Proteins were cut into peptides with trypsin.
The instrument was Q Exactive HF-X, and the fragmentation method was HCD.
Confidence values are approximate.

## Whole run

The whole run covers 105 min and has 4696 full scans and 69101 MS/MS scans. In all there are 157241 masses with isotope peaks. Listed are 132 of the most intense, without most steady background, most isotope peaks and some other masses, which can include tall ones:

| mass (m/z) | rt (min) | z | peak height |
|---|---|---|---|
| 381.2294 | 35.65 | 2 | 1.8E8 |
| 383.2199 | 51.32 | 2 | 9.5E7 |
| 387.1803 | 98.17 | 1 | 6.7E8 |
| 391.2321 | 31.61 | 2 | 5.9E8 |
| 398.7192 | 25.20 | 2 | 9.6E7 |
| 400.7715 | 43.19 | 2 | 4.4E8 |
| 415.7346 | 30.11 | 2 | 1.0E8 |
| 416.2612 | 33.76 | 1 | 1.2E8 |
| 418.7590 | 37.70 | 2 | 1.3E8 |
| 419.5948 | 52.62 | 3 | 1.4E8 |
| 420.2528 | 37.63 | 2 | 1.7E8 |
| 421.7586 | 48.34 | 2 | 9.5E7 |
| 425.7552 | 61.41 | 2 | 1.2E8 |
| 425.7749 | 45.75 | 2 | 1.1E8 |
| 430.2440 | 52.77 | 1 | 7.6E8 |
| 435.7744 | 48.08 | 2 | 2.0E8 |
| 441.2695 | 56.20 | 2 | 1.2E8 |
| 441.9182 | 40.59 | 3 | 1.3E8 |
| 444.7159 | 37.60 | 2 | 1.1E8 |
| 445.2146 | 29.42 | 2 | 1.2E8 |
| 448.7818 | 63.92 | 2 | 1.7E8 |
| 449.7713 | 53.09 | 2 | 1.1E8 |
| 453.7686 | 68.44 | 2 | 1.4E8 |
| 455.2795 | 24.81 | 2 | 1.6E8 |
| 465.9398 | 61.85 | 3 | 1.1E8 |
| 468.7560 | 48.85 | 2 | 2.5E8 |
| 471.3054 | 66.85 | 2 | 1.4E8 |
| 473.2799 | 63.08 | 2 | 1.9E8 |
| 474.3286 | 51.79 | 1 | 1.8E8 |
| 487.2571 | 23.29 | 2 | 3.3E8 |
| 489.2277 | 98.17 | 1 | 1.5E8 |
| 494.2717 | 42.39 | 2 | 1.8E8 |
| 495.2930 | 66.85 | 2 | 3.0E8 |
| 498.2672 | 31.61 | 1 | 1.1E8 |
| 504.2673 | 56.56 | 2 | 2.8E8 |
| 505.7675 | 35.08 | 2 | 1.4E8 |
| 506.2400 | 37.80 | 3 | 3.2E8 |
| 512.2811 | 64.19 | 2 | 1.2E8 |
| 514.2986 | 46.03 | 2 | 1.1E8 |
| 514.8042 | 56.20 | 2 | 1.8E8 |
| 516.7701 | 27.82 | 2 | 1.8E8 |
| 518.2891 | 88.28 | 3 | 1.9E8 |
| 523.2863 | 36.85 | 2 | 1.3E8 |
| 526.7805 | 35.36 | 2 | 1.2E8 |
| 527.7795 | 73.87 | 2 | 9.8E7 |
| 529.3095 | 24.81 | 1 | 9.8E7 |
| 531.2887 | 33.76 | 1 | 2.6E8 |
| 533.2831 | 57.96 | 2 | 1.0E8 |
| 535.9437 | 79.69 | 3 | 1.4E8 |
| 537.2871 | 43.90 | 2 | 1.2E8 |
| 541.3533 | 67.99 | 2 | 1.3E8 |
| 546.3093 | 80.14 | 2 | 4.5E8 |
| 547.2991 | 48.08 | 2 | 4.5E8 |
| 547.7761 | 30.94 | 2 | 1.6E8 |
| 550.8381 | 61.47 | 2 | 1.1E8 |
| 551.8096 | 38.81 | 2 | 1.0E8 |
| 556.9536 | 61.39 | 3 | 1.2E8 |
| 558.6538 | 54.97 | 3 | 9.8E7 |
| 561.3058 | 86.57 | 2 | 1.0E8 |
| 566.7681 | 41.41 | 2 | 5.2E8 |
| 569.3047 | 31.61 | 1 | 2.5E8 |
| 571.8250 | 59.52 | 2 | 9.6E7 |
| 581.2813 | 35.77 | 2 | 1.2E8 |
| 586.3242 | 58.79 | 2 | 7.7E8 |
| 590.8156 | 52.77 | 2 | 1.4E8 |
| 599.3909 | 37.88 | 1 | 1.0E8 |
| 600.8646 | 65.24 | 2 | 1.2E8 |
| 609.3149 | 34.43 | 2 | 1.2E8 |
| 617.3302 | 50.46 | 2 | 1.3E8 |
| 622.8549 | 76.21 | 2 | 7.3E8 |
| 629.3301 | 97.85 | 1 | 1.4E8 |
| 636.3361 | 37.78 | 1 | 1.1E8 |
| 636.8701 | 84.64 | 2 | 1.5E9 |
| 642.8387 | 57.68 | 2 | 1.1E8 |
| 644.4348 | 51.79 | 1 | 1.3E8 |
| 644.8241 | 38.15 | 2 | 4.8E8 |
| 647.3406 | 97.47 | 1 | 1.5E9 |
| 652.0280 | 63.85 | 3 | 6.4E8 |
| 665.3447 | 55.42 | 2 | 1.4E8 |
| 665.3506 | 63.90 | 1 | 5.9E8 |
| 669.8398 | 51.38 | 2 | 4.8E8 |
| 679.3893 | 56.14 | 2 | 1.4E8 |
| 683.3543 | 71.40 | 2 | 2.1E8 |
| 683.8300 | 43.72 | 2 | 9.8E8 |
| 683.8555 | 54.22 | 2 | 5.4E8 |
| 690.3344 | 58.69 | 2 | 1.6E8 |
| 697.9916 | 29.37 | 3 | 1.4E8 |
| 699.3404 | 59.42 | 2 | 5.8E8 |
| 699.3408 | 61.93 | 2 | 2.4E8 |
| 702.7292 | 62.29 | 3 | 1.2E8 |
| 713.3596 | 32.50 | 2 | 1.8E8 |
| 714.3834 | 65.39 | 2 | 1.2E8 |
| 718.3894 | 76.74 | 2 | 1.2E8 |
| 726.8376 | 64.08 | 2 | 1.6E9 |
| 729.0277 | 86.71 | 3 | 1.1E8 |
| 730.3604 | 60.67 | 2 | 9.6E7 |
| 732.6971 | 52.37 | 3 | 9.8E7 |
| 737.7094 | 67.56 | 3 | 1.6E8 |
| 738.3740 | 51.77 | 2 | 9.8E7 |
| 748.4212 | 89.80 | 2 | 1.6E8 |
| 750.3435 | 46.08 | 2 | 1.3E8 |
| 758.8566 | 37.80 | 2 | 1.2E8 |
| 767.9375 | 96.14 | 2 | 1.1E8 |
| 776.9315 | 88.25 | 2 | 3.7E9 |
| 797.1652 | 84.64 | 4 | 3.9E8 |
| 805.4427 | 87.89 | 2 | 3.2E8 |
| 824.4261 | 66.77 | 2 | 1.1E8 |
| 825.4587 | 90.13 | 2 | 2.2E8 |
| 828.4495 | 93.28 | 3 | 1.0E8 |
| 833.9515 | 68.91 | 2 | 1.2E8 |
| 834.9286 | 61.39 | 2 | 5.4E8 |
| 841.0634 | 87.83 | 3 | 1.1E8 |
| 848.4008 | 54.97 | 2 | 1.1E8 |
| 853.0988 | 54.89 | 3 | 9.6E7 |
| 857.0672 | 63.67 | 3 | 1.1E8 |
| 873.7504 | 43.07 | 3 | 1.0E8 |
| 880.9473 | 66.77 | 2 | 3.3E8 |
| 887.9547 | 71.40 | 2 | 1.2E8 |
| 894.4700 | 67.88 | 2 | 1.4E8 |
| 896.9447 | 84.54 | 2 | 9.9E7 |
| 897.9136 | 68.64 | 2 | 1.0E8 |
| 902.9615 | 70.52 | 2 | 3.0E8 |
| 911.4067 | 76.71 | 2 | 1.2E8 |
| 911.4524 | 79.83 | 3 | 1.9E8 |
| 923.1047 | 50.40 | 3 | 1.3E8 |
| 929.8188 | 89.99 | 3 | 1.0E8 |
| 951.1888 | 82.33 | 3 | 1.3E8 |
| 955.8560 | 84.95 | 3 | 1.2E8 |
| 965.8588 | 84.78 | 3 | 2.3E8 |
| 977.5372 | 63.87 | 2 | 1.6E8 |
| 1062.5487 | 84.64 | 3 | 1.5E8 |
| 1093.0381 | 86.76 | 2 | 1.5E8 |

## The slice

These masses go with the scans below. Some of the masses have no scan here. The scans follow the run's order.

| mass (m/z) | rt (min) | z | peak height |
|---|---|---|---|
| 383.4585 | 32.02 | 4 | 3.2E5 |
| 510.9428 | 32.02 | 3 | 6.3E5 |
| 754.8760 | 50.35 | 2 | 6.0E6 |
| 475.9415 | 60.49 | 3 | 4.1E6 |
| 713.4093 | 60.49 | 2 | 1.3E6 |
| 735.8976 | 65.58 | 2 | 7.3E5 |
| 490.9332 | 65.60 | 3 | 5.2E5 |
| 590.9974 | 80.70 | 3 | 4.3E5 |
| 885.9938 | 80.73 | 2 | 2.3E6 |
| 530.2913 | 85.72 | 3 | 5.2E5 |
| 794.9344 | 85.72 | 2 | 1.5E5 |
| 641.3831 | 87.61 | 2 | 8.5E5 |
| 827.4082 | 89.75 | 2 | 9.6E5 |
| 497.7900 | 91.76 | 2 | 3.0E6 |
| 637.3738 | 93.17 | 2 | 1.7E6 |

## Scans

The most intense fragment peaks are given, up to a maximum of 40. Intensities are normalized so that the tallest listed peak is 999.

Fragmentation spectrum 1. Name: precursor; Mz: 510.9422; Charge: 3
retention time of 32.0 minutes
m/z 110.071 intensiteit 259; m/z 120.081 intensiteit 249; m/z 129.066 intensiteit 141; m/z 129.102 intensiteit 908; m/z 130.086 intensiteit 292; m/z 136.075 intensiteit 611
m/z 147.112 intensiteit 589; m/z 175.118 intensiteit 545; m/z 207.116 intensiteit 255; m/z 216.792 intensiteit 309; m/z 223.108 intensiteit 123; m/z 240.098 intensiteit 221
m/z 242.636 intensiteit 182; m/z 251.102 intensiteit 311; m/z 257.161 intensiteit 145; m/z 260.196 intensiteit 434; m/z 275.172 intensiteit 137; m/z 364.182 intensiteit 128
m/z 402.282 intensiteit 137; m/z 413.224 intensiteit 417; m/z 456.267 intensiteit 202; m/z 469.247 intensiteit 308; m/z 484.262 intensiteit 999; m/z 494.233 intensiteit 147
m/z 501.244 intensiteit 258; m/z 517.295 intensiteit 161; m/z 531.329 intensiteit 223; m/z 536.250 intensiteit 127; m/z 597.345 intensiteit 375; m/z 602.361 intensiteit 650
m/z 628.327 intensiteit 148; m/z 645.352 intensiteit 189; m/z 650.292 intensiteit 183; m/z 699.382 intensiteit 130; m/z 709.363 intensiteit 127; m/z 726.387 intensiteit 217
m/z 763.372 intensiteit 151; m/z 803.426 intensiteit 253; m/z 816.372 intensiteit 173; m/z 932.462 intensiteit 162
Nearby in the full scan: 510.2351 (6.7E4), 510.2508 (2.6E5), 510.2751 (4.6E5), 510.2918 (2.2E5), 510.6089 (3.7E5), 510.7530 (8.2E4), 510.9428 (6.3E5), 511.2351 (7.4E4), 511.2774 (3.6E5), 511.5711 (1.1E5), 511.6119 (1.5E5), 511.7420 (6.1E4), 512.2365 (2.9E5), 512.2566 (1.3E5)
Candidate: RQQALESAQEIQK with an M+2 precursor (confidence 0.99)
Annotation: {"129.102": "y1-H2O+", "130.086": "y1-NH3+", "147.112": "y1+", "207.116": "b3++", "242.636": "b4++", "257.161": "y2-H2O+", "275.172": "y2+", "413.224": "b3+", "456.267": "a4+", "484.262": "b4+", "517.295": "y4+", "597.345": "b5+", "628.327": "y5-NH3+", "645.352": "y5+", "709.363": "b6-NH3+", "726.387": "b6+", "803.426": "y7+", "932.462": "y8+"}

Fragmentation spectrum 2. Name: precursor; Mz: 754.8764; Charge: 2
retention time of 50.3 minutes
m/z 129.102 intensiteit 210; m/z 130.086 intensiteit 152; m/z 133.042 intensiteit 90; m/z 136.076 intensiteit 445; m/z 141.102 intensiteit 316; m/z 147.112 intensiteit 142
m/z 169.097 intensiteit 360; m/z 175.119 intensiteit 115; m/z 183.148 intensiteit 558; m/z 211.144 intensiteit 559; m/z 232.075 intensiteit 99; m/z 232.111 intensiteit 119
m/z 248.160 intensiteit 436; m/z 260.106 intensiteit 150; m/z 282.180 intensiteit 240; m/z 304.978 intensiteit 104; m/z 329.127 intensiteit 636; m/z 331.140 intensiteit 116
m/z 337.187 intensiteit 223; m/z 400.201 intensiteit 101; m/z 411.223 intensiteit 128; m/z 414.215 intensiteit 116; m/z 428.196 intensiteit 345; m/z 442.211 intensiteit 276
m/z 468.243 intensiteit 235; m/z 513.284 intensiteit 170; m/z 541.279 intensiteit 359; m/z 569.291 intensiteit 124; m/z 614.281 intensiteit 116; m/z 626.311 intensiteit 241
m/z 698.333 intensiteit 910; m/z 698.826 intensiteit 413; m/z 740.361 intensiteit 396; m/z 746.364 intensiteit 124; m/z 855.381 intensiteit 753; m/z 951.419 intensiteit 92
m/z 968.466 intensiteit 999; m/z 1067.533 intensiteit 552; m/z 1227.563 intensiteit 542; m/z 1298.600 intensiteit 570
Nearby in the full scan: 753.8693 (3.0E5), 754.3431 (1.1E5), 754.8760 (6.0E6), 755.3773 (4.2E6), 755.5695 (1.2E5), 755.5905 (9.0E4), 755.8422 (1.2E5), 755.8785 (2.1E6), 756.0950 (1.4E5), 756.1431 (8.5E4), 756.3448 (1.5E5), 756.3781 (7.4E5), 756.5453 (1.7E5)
Candidate: LPAC(cam)VIDNGTGYTK (confidence 0.99)
Annotation: {"129.102": "y1-H2O+", "130.086": "y1-NH3+", "133.042": "immonium C(cam)", "136.076": "immonium Y", "141.102": "PA-CO internal", "147.112": "y1+", "169.097": "PA internal", "183.148": "a2+", "211.144": "b2+", "232.075": "AC(cam) internal", "232.111": "C(cam)V-CO internal", "248.160": "y2+", "260.106": "C(cam)V internal", "282.180": "b3+", "329.127": "PAC(cam) internal", "331.140": "AC(cam)V internal", "411.223": "y3+", "414.215": "a4+", "428.196": "y8++", "442.211": "b4+", "468.243": "y4+", "513.284": "a5+", "541.279": "b5+", "569.291": "y5+", "614.281": "y11++", "626.311": "y6+", "698.333": "y13++", "740.361": "y7+", "746.364": "parent-NH3++", "855.381": "y8+", "968.466": "y9+", "1067.533": "y10+", "1227.563": "y11+", "1298.600": "y12+"}

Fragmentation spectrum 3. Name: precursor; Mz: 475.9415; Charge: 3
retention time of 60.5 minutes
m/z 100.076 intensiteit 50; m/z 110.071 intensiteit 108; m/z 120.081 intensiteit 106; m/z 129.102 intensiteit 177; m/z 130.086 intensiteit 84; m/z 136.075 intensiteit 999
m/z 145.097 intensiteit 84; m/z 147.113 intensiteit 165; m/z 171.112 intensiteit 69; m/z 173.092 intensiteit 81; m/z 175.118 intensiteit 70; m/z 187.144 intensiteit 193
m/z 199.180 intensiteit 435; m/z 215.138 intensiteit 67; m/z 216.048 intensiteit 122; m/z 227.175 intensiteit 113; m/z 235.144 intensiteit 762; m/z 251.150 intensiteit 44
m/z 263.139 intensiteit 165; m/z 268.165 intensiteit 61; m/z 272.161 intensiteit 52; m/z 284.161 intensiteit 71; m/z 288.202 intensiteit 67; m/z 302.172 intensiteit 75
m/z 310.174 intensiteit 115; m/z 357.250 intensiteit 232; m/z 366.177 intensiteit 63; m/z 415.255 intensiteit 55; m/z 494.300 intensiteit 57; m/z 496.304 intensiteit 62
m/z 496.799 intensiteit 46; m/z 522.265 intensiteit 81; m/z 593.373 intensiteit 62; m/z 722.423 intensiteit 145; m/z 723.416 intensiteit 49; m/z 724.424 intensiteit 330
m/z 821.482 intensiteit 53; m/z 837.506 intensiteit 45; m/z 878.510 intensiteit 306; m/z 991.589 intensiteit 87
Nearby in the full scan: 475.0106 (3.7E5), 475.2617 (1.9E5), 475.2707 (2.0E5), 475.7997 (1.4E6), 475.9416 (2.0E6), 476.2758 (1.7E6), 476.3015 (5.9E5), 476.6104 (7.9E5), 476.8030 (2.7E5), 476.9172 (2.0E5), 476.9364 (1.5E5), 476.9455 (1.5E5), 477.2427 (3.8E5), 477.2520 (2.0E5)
Candidate: YVATLGVEVHPLK (confidence 0.99)
Annotation: {"110.071": "immonium H", "129.102": "y1-H2O+", "130.086": "y1-NH3+", "136.075": "immonium Y", "145.097": "AT-CO internal", "147.113": "y1+", "171.112": "VA internal", "173.092": "AT internal", "187.144": "TL-CO internal", "215.138": "TL internal", "235.144": "a2+", "263.139": "b2+", "272.161": "VAT internal", "357.250": "y3+", "366.177": "EVH internal", "494.300": "y4+", "496.304": "y9++", "593.373": "y5+", "722.423": "y6+", "821.482": "y7+", "878.510": "y8+", "991.589": "y9+"}

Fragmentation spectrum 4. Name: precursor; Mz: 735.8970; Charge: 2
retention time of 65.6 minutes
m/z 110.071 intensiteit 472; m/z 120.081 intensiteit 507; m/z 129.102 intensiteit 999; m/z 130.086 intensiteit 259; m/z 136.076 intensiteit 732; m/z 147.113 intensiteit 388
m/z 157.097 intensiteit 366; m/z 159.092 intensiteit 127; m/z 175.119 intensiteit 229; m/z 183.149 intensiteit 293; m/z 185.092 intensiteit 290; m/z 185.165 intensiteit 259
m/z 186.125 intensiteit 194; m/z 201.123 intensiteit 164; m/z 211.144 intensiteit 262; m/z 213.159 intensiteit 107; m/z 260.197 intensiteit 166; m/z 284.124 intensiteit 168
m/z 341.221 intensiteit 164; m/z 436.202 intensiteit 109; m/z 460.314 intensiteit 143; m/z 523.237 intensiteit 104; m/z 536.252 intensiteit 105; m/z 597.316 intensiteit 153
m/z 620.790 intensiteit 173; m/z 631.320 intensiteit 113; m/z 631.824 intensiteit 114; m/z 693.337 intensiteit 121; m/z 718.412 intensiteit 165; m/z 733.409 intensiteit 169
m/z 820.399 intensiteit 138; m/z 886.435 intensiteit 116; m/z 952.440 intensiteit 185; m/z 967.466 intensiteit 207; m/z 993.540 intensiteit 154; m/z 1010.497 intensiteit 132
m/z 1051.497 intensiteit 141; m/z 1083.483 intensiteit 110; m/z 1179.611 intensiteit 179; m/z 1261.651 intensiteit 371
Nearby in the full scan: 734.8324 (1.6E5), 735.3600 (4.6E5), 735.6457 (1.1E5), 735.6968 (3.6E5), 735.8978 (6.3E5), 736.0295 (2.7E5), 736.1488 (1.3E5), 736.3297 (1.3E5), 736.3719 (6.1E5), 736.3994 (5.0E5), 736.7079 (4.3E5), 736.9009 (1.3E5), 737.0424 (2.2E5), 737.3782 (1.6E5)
Candidate: KYDAFLASDSLIK (confidence 0.90)
Annotation: {"120.081": "immonium F", "129.102": "y1-H2O+", "130.086": "y1-NH3+", "136.076": "immonium Y", "147.113": "y1+", "260.197": "y2+", "460.314": "y4+", "733.409": "y7+"}

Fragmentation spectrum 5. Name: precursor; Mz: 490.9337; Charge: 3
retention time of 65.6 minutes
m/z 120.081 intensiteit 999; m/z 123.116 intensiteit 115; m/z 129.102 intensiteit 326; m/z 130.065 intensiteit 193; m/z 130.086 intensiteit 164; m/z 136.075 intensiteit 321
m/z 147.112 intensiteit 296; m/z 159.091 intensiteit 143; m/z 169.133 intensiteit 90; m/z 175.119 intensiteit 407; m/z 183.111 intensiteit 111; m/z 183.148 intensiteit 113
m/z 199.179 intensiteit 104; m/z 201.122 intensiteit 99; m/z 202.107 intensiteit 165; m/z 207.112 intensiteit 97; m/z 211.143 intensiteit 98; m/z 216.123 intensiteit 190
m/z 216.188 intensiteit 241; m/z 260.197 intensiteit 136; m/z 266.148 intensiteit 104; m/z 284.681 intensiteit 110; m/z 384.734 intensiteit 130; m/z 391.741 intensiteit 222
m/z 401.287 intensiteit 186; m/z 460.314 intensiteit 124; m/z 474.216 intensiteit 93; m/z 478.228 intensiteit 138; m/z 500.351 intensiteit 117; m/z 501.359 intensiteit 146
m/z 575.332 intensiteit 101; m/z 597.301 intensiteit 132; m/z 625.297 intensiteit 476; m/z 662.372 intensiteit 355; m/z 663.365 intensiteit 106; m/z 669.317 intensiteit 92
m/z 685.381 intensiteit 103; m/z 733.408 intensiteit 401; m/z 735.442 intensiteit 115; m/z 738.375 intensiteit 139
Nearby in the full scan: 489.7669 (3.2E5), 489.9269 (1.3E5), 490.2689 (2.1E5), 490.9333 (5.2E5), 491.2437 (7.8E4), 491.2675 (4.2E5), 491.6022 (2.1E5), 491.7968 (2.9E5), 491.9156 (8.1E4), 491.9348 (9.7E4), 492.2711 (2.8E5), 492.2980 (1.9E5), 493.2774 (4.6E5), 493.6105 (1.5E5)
Same neutral mass as scan 4, at another charge and at about the same time. Recurring here: that scan's y1+, y2+, y4+ and y7+.
Candidate: KYDAFLASDSLIK (confidence 0.99)
Annotation: {"120.081": "immonium F", "129.102": "y1-H2O+", "130.086": "y1-NH3+", "136.075": "immonium Y", "147.112": "y1+", "183.111": "SL-H2O internal", "201.122": "SL internal", "260.197": "y2+", "460.314": "y4+", "478.228": "b4+", "597.301": "b11-H2O++", "625.297": "b5+", "662.372": "y6+", "733.408": "y7+", "738.375": "b6+"}

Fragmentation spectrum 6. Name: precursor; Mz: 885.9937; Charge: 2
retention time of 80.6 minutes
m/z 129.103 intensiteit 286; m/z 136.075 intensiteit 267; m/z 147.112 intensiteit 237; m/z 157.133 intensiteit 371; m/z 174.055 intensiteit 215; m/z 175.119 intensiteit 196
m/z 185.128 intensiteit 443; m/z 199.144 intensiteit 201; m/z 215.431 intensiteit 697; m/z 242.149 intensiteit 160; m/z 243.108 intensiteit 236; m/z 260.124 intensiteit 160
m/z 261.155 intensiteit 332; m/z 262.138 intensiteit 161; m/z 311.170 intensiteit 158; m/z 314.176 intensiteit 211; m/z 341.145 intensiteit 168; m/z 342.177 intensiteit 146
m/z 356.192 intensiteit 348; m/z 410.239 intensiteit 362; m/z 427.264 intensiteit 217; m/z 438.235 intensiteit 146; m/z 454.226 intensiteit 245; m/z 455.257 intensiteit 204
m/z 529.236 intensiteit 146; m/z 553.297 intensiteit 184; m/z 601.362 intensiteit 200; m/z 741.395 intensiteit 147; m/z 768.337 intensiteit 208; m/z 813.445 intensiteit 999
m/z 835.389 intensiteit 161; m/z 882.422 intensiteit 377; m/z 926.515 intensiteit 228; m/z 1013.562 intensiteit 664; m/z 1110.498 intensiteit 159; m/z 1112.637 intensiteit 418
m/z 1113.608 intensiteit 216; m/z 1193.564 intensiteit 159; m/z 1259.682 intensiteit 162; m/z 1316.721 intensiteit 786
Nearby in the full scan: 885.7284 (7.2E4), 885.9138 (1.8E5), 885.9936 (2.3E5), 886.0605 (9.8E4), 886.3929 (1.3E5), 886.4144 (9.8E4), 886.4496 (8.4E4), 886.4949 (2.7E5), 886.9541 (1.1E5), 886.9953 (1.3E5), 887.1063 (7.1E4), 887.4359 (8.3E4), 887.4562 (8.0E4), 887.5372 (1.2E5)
Candidate: LAGNVGFVSLPDQLVNK (confidence 0.99)
Annotation: {"129.103": "y1-H2O+", "147.112": "y1+", "157.133": "a2+", "185.128": "b2+", "242.149": "b3+", "243.108": "AGN internal", "261.155": "y2+", "341.145": "PDQ internal", "342.177": "AGNV internal", "356.192": "b4+", "427.264": "a5+", "438.235": "b5-NH3+", "454.226": "LPDQ internal", "455.257": "b5+", "553.297": "PDQLV internal", "601.362": "y5+", "741.395": "b8-NH3+", "813.445": "y7+", "926.515": "y8+", "1013.562": "y9+", "1112.637": "y10+", "1259.682": "y11+", "1316.721": "y12+"}

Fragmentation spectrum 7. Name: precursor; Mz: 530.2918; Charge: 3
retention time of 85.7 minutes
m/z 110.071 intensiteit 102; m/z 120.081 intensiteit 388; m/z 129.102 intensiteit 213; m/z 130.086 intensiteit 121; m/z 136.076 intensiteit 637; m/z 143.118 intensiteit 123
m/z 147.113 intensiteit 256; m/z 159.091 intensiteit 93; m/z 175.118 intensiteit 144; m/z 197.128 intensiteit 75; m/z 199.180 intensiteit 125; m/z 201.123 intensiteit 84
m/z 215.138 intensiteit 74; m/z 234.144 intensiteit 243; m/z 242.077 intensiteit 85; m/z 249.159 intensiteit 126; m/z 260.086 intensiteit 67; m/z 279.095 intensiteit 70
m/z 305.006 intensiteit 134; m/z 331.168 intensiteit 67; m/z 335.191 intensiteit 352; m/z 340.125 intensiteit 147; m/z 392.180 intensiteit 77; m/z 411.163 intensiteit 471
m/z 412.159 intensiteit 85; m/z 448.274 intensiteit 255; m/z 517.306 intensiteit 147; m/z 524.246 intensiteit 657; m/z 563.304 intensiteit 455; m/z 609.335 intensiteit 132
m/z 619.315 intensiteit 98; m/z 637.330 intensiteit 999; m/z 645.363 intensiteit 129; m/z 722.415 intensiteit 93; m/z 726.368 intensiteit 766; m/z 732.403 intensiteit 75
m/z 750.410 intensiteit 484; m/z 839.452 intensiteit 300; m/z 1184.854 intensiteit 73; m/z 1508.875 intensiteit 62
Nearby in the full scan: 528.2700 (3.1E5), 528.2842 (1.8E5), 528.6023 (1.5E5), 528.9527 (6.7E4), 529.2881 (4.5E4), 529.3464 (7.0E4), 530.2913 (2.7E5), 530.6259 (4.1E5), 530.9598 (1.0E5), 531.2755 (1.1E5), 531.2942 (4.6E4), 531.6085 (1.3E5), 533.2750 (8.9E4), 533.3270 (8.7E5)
Candidate: DSHALLLLYDITSK (confidence 0.99)
Annotation: {"110.071": "immonium H", "129.102": "y1-H2O+", "130.086": "y1-NH3+", "136.076": "immonium Y", "147.113": "y1+", "197.128": "IT-H2O internal", "215.138": "IT internal", "234.144": "y2+", "279.095": "YD internal", "335.191": "y3+", "340.125": "b3+", "392.180": "LYD internal", "411.163": "b4+", "448.274": "y4+", "524.246": "b5+", "563.304": "y5+", "609.335": "a6+", "619.315": "b6-H2O+", "637.330": "b6+", "722.415": "a7+", "726.368": "y6+", "732.403": "b7-H2O+", "750.410": "b7+", "839.452": "y7+"}

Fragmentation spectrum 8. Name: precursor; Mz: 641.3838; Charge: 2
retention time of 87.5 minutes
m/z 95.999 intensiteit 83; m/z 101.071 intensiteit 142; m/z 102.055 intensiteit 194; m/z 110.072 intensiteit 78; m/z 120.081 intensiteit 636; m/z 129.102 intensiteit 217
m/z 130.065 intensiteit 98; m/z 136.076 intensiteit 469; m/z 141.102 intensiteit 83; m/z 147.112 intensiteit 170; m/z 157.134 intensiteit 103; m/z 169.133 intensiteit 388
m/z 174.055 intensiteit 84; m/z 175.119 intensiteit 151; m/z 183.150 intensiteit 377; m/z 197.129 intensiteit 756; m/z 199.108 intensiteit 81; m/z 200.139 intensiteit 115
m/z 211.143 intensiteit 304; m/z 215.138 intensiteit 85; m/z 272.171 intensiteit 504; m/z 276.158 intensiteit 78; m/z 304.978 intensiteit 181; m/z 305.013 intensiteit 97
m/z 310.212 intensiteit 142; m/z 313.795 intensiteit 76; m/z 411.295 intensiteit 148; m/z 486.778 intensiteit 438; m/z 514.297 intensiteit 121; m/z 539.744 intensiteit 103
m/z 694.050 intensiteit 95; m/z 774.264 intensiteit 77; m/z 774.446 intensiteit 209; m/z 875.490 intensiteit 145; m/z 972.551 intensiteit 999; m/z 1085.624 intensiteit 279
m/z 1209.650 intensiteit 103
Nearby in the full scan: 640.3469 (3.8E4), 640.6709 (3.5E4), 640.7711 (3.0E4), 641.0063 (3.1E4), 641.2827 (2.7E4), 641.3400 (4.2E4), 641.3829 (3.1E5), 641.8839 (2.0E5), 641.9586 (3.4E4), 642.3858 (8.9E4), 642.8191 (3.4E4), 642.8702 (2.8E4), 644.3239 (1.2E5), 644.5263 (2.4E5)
Candidate: VPLPTFILEPR (confidence 0.95)
Annotation: {"102.055": "immonium E", "120.081": "immonium F", "169.133": "a2+", "175.119": "y1+", "183.150": "PL-CO internal", "197.129": "b2+", "199.108": "PT internal", "211.143": "PL internal", "272.171": "y2+", "310.212": "b3+", "486.778": "y8++", "514.297": "y4+", "774.446": "y6+", "875.490": "y7+", "972.551": "y8+", "1085.624": "y9+"}

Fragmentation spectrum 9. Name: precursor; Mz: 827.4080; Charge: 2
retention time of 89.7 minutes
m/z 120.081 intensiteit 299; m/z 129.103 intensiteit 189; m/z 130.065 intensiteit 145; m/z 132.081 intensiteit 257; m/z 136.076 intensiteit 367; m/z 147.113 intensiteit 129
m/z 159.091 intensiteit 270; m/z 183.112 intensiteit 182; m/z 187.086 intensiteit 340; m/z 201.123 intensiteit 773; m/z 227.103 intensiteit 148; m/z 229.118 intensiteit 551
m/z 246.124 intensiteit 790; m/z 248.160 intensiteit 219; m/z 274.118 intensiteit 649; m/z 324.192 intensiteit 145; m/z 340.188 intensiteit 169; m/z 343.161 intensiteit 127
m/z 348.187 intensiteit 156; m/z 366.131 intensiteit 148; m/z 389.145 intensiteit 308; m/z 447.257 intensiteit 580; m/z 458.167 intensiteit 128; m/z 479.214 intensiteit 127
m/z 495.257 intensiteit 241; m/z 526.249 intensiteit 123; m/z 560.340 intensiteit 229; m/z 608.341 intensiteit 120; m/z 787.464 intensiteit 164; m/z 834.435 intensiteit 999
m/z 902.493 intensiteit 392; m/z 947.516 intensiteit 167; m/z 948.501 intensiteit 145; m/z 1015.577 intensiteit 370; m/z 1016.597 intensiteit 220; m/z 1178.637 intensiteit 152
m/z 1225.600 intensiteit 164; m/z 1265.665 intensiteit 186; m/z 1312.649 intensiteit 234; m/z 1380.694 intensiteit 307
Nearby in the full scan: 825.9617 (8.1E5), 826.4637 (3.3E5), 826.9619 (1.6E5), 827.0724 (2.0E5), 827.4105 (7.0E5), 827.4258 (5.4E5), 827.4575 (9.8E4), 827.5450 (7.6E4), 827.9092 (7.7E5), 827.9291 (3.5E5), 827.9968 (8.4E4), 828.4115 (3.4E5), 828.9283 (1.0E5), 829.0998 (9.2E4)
Candidate: unidentified

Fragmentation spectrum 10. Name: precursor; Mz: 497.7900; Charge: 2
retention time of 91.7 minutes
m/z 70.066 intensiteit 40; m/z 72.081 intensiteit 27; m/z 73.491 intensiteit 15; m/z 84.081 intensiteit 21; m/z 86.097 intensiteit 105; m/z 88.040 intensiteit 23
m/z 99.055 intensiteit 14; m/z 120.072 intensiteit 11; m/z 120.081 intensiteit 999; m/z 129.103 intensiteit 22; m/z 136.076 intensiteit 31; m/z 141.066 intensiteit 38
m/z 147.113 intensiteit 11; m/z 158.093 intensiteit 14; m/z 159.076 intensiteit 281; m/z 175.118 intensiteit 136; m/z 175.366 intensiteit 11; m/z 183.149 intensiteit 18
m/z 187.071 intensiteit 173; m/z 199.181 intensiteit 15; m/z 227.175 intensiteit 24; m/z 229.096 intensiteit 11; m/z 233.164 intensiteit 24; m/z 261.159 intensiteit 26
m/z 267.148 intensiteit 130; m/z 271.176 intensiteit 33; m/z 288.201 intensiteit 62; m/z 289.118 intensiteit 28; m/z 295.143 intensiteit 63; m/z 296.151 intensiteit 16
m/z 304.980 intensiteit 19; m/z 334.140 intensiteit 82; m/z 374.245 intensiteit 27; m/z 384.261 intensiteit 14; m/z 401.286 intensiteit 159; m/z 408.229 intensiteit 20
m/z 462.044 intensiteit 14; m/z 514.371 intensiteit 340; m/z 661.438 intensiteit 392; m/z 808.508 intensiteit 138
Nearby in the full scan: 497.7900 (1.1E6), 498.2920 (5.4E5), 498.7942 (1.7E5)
Candidate: DAFFLLLR (confidence 0.99)
Annotation: {"86.097": "immonium L/I", "88.040": "a1+", "120.081": "immonium F", "158.093": "y1-NH3+", "159.076": "a2+", "175.118": "y1+", "187.071": "b2+", "199.181": "LL-CO internal", "227.175": "LL internal", "233.164": "FL-CO internal", "261.159": "FL internal", "267.148": "FF-CO internal", "271.176": "y2-NH3+", "288.201": "y2+", "295.143": "FF internal", "334.140": "b3+", "374.245": "FLL internal", "384.261": "y3-NH3+", "401.286": "y3+", "408.229": "FFL internal", "514.371": "y4+", "661.438": "y5+", "808.508": "y6+"}

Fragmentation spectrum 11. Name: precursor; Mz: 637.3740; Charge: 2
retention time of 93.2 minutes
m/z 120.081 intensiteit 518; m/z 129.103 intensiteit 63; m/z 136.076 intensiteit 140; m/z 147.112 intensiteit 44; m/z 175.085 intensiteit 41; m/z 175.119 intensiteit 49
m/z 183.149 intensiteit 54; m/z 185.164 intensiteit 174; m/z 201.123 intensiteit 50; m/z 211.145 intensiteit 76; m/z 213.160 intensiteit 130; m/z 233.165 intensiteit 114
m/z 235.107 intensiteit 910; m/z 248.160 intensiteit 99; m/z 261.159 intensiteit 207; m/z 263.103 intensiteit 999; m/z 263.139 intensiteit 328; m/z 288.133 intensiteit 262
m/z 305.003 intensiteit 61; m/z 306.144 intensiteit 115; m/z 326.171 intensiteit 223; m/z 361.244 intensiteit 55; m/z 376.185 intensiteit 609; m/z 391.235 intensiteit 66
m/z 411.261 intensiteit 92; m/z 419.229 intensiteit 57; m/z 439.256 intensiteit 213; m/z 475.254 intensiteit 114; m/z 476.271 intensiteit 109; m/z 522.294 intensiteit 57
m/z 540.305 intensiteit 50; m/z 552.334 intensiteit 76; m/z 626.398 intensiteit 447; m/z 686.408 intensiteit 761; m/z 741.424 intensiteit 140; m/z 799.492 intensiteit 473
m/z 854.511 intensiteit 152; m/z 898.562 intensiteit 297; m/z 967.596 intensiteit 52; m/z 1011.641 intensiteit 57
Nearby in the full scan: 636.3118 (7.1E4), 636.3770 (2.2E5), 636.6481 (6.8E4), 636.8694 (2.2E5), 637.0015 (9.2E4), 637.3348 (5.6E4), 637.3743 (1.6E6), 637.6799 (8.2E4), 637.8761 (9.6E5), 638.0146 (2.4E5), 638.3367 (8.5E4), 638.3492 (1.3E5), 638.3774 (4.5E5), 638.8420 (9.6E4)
Candidate: unassigned

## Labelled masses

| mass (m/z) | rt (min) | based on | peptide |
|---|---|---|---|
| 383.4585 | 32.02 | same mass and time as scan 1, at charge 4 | RQQALESAQEIQK with an M+2 precursor |
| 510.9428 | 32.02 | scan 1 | RQQALESAQEIQK with an M+2 precursor |
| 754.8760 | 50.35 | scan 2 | LPAC(cam)VIDNGTGYTK |
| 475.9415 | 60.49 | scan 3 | YVATLGVEVHPLK |
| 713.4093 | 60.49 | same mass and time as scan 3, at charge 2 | YVATLGVEVHPLK |
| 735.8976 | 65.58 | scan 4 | KYDAFLASDSLIK |
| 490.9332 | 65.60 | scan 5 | KYDAFLASDSLIK |
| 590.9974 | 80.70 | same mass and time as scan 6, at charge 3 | LAGNVGFVSLPDQLVNK |
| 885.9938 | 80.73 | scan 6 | LAGNVGFVSLPDQLVNK |
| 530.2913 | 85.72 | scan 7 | DSHALLLLYDITSK |
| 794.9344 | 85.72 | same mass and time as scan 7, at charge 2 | DSHALLLLYDITSK |
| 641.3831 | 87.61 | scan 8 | VPLPTFILEPR |
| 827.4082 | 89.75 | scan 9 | unknown |
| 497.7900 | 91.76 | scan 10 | DAFFLLLR |
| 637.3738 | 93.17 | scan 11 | unknown |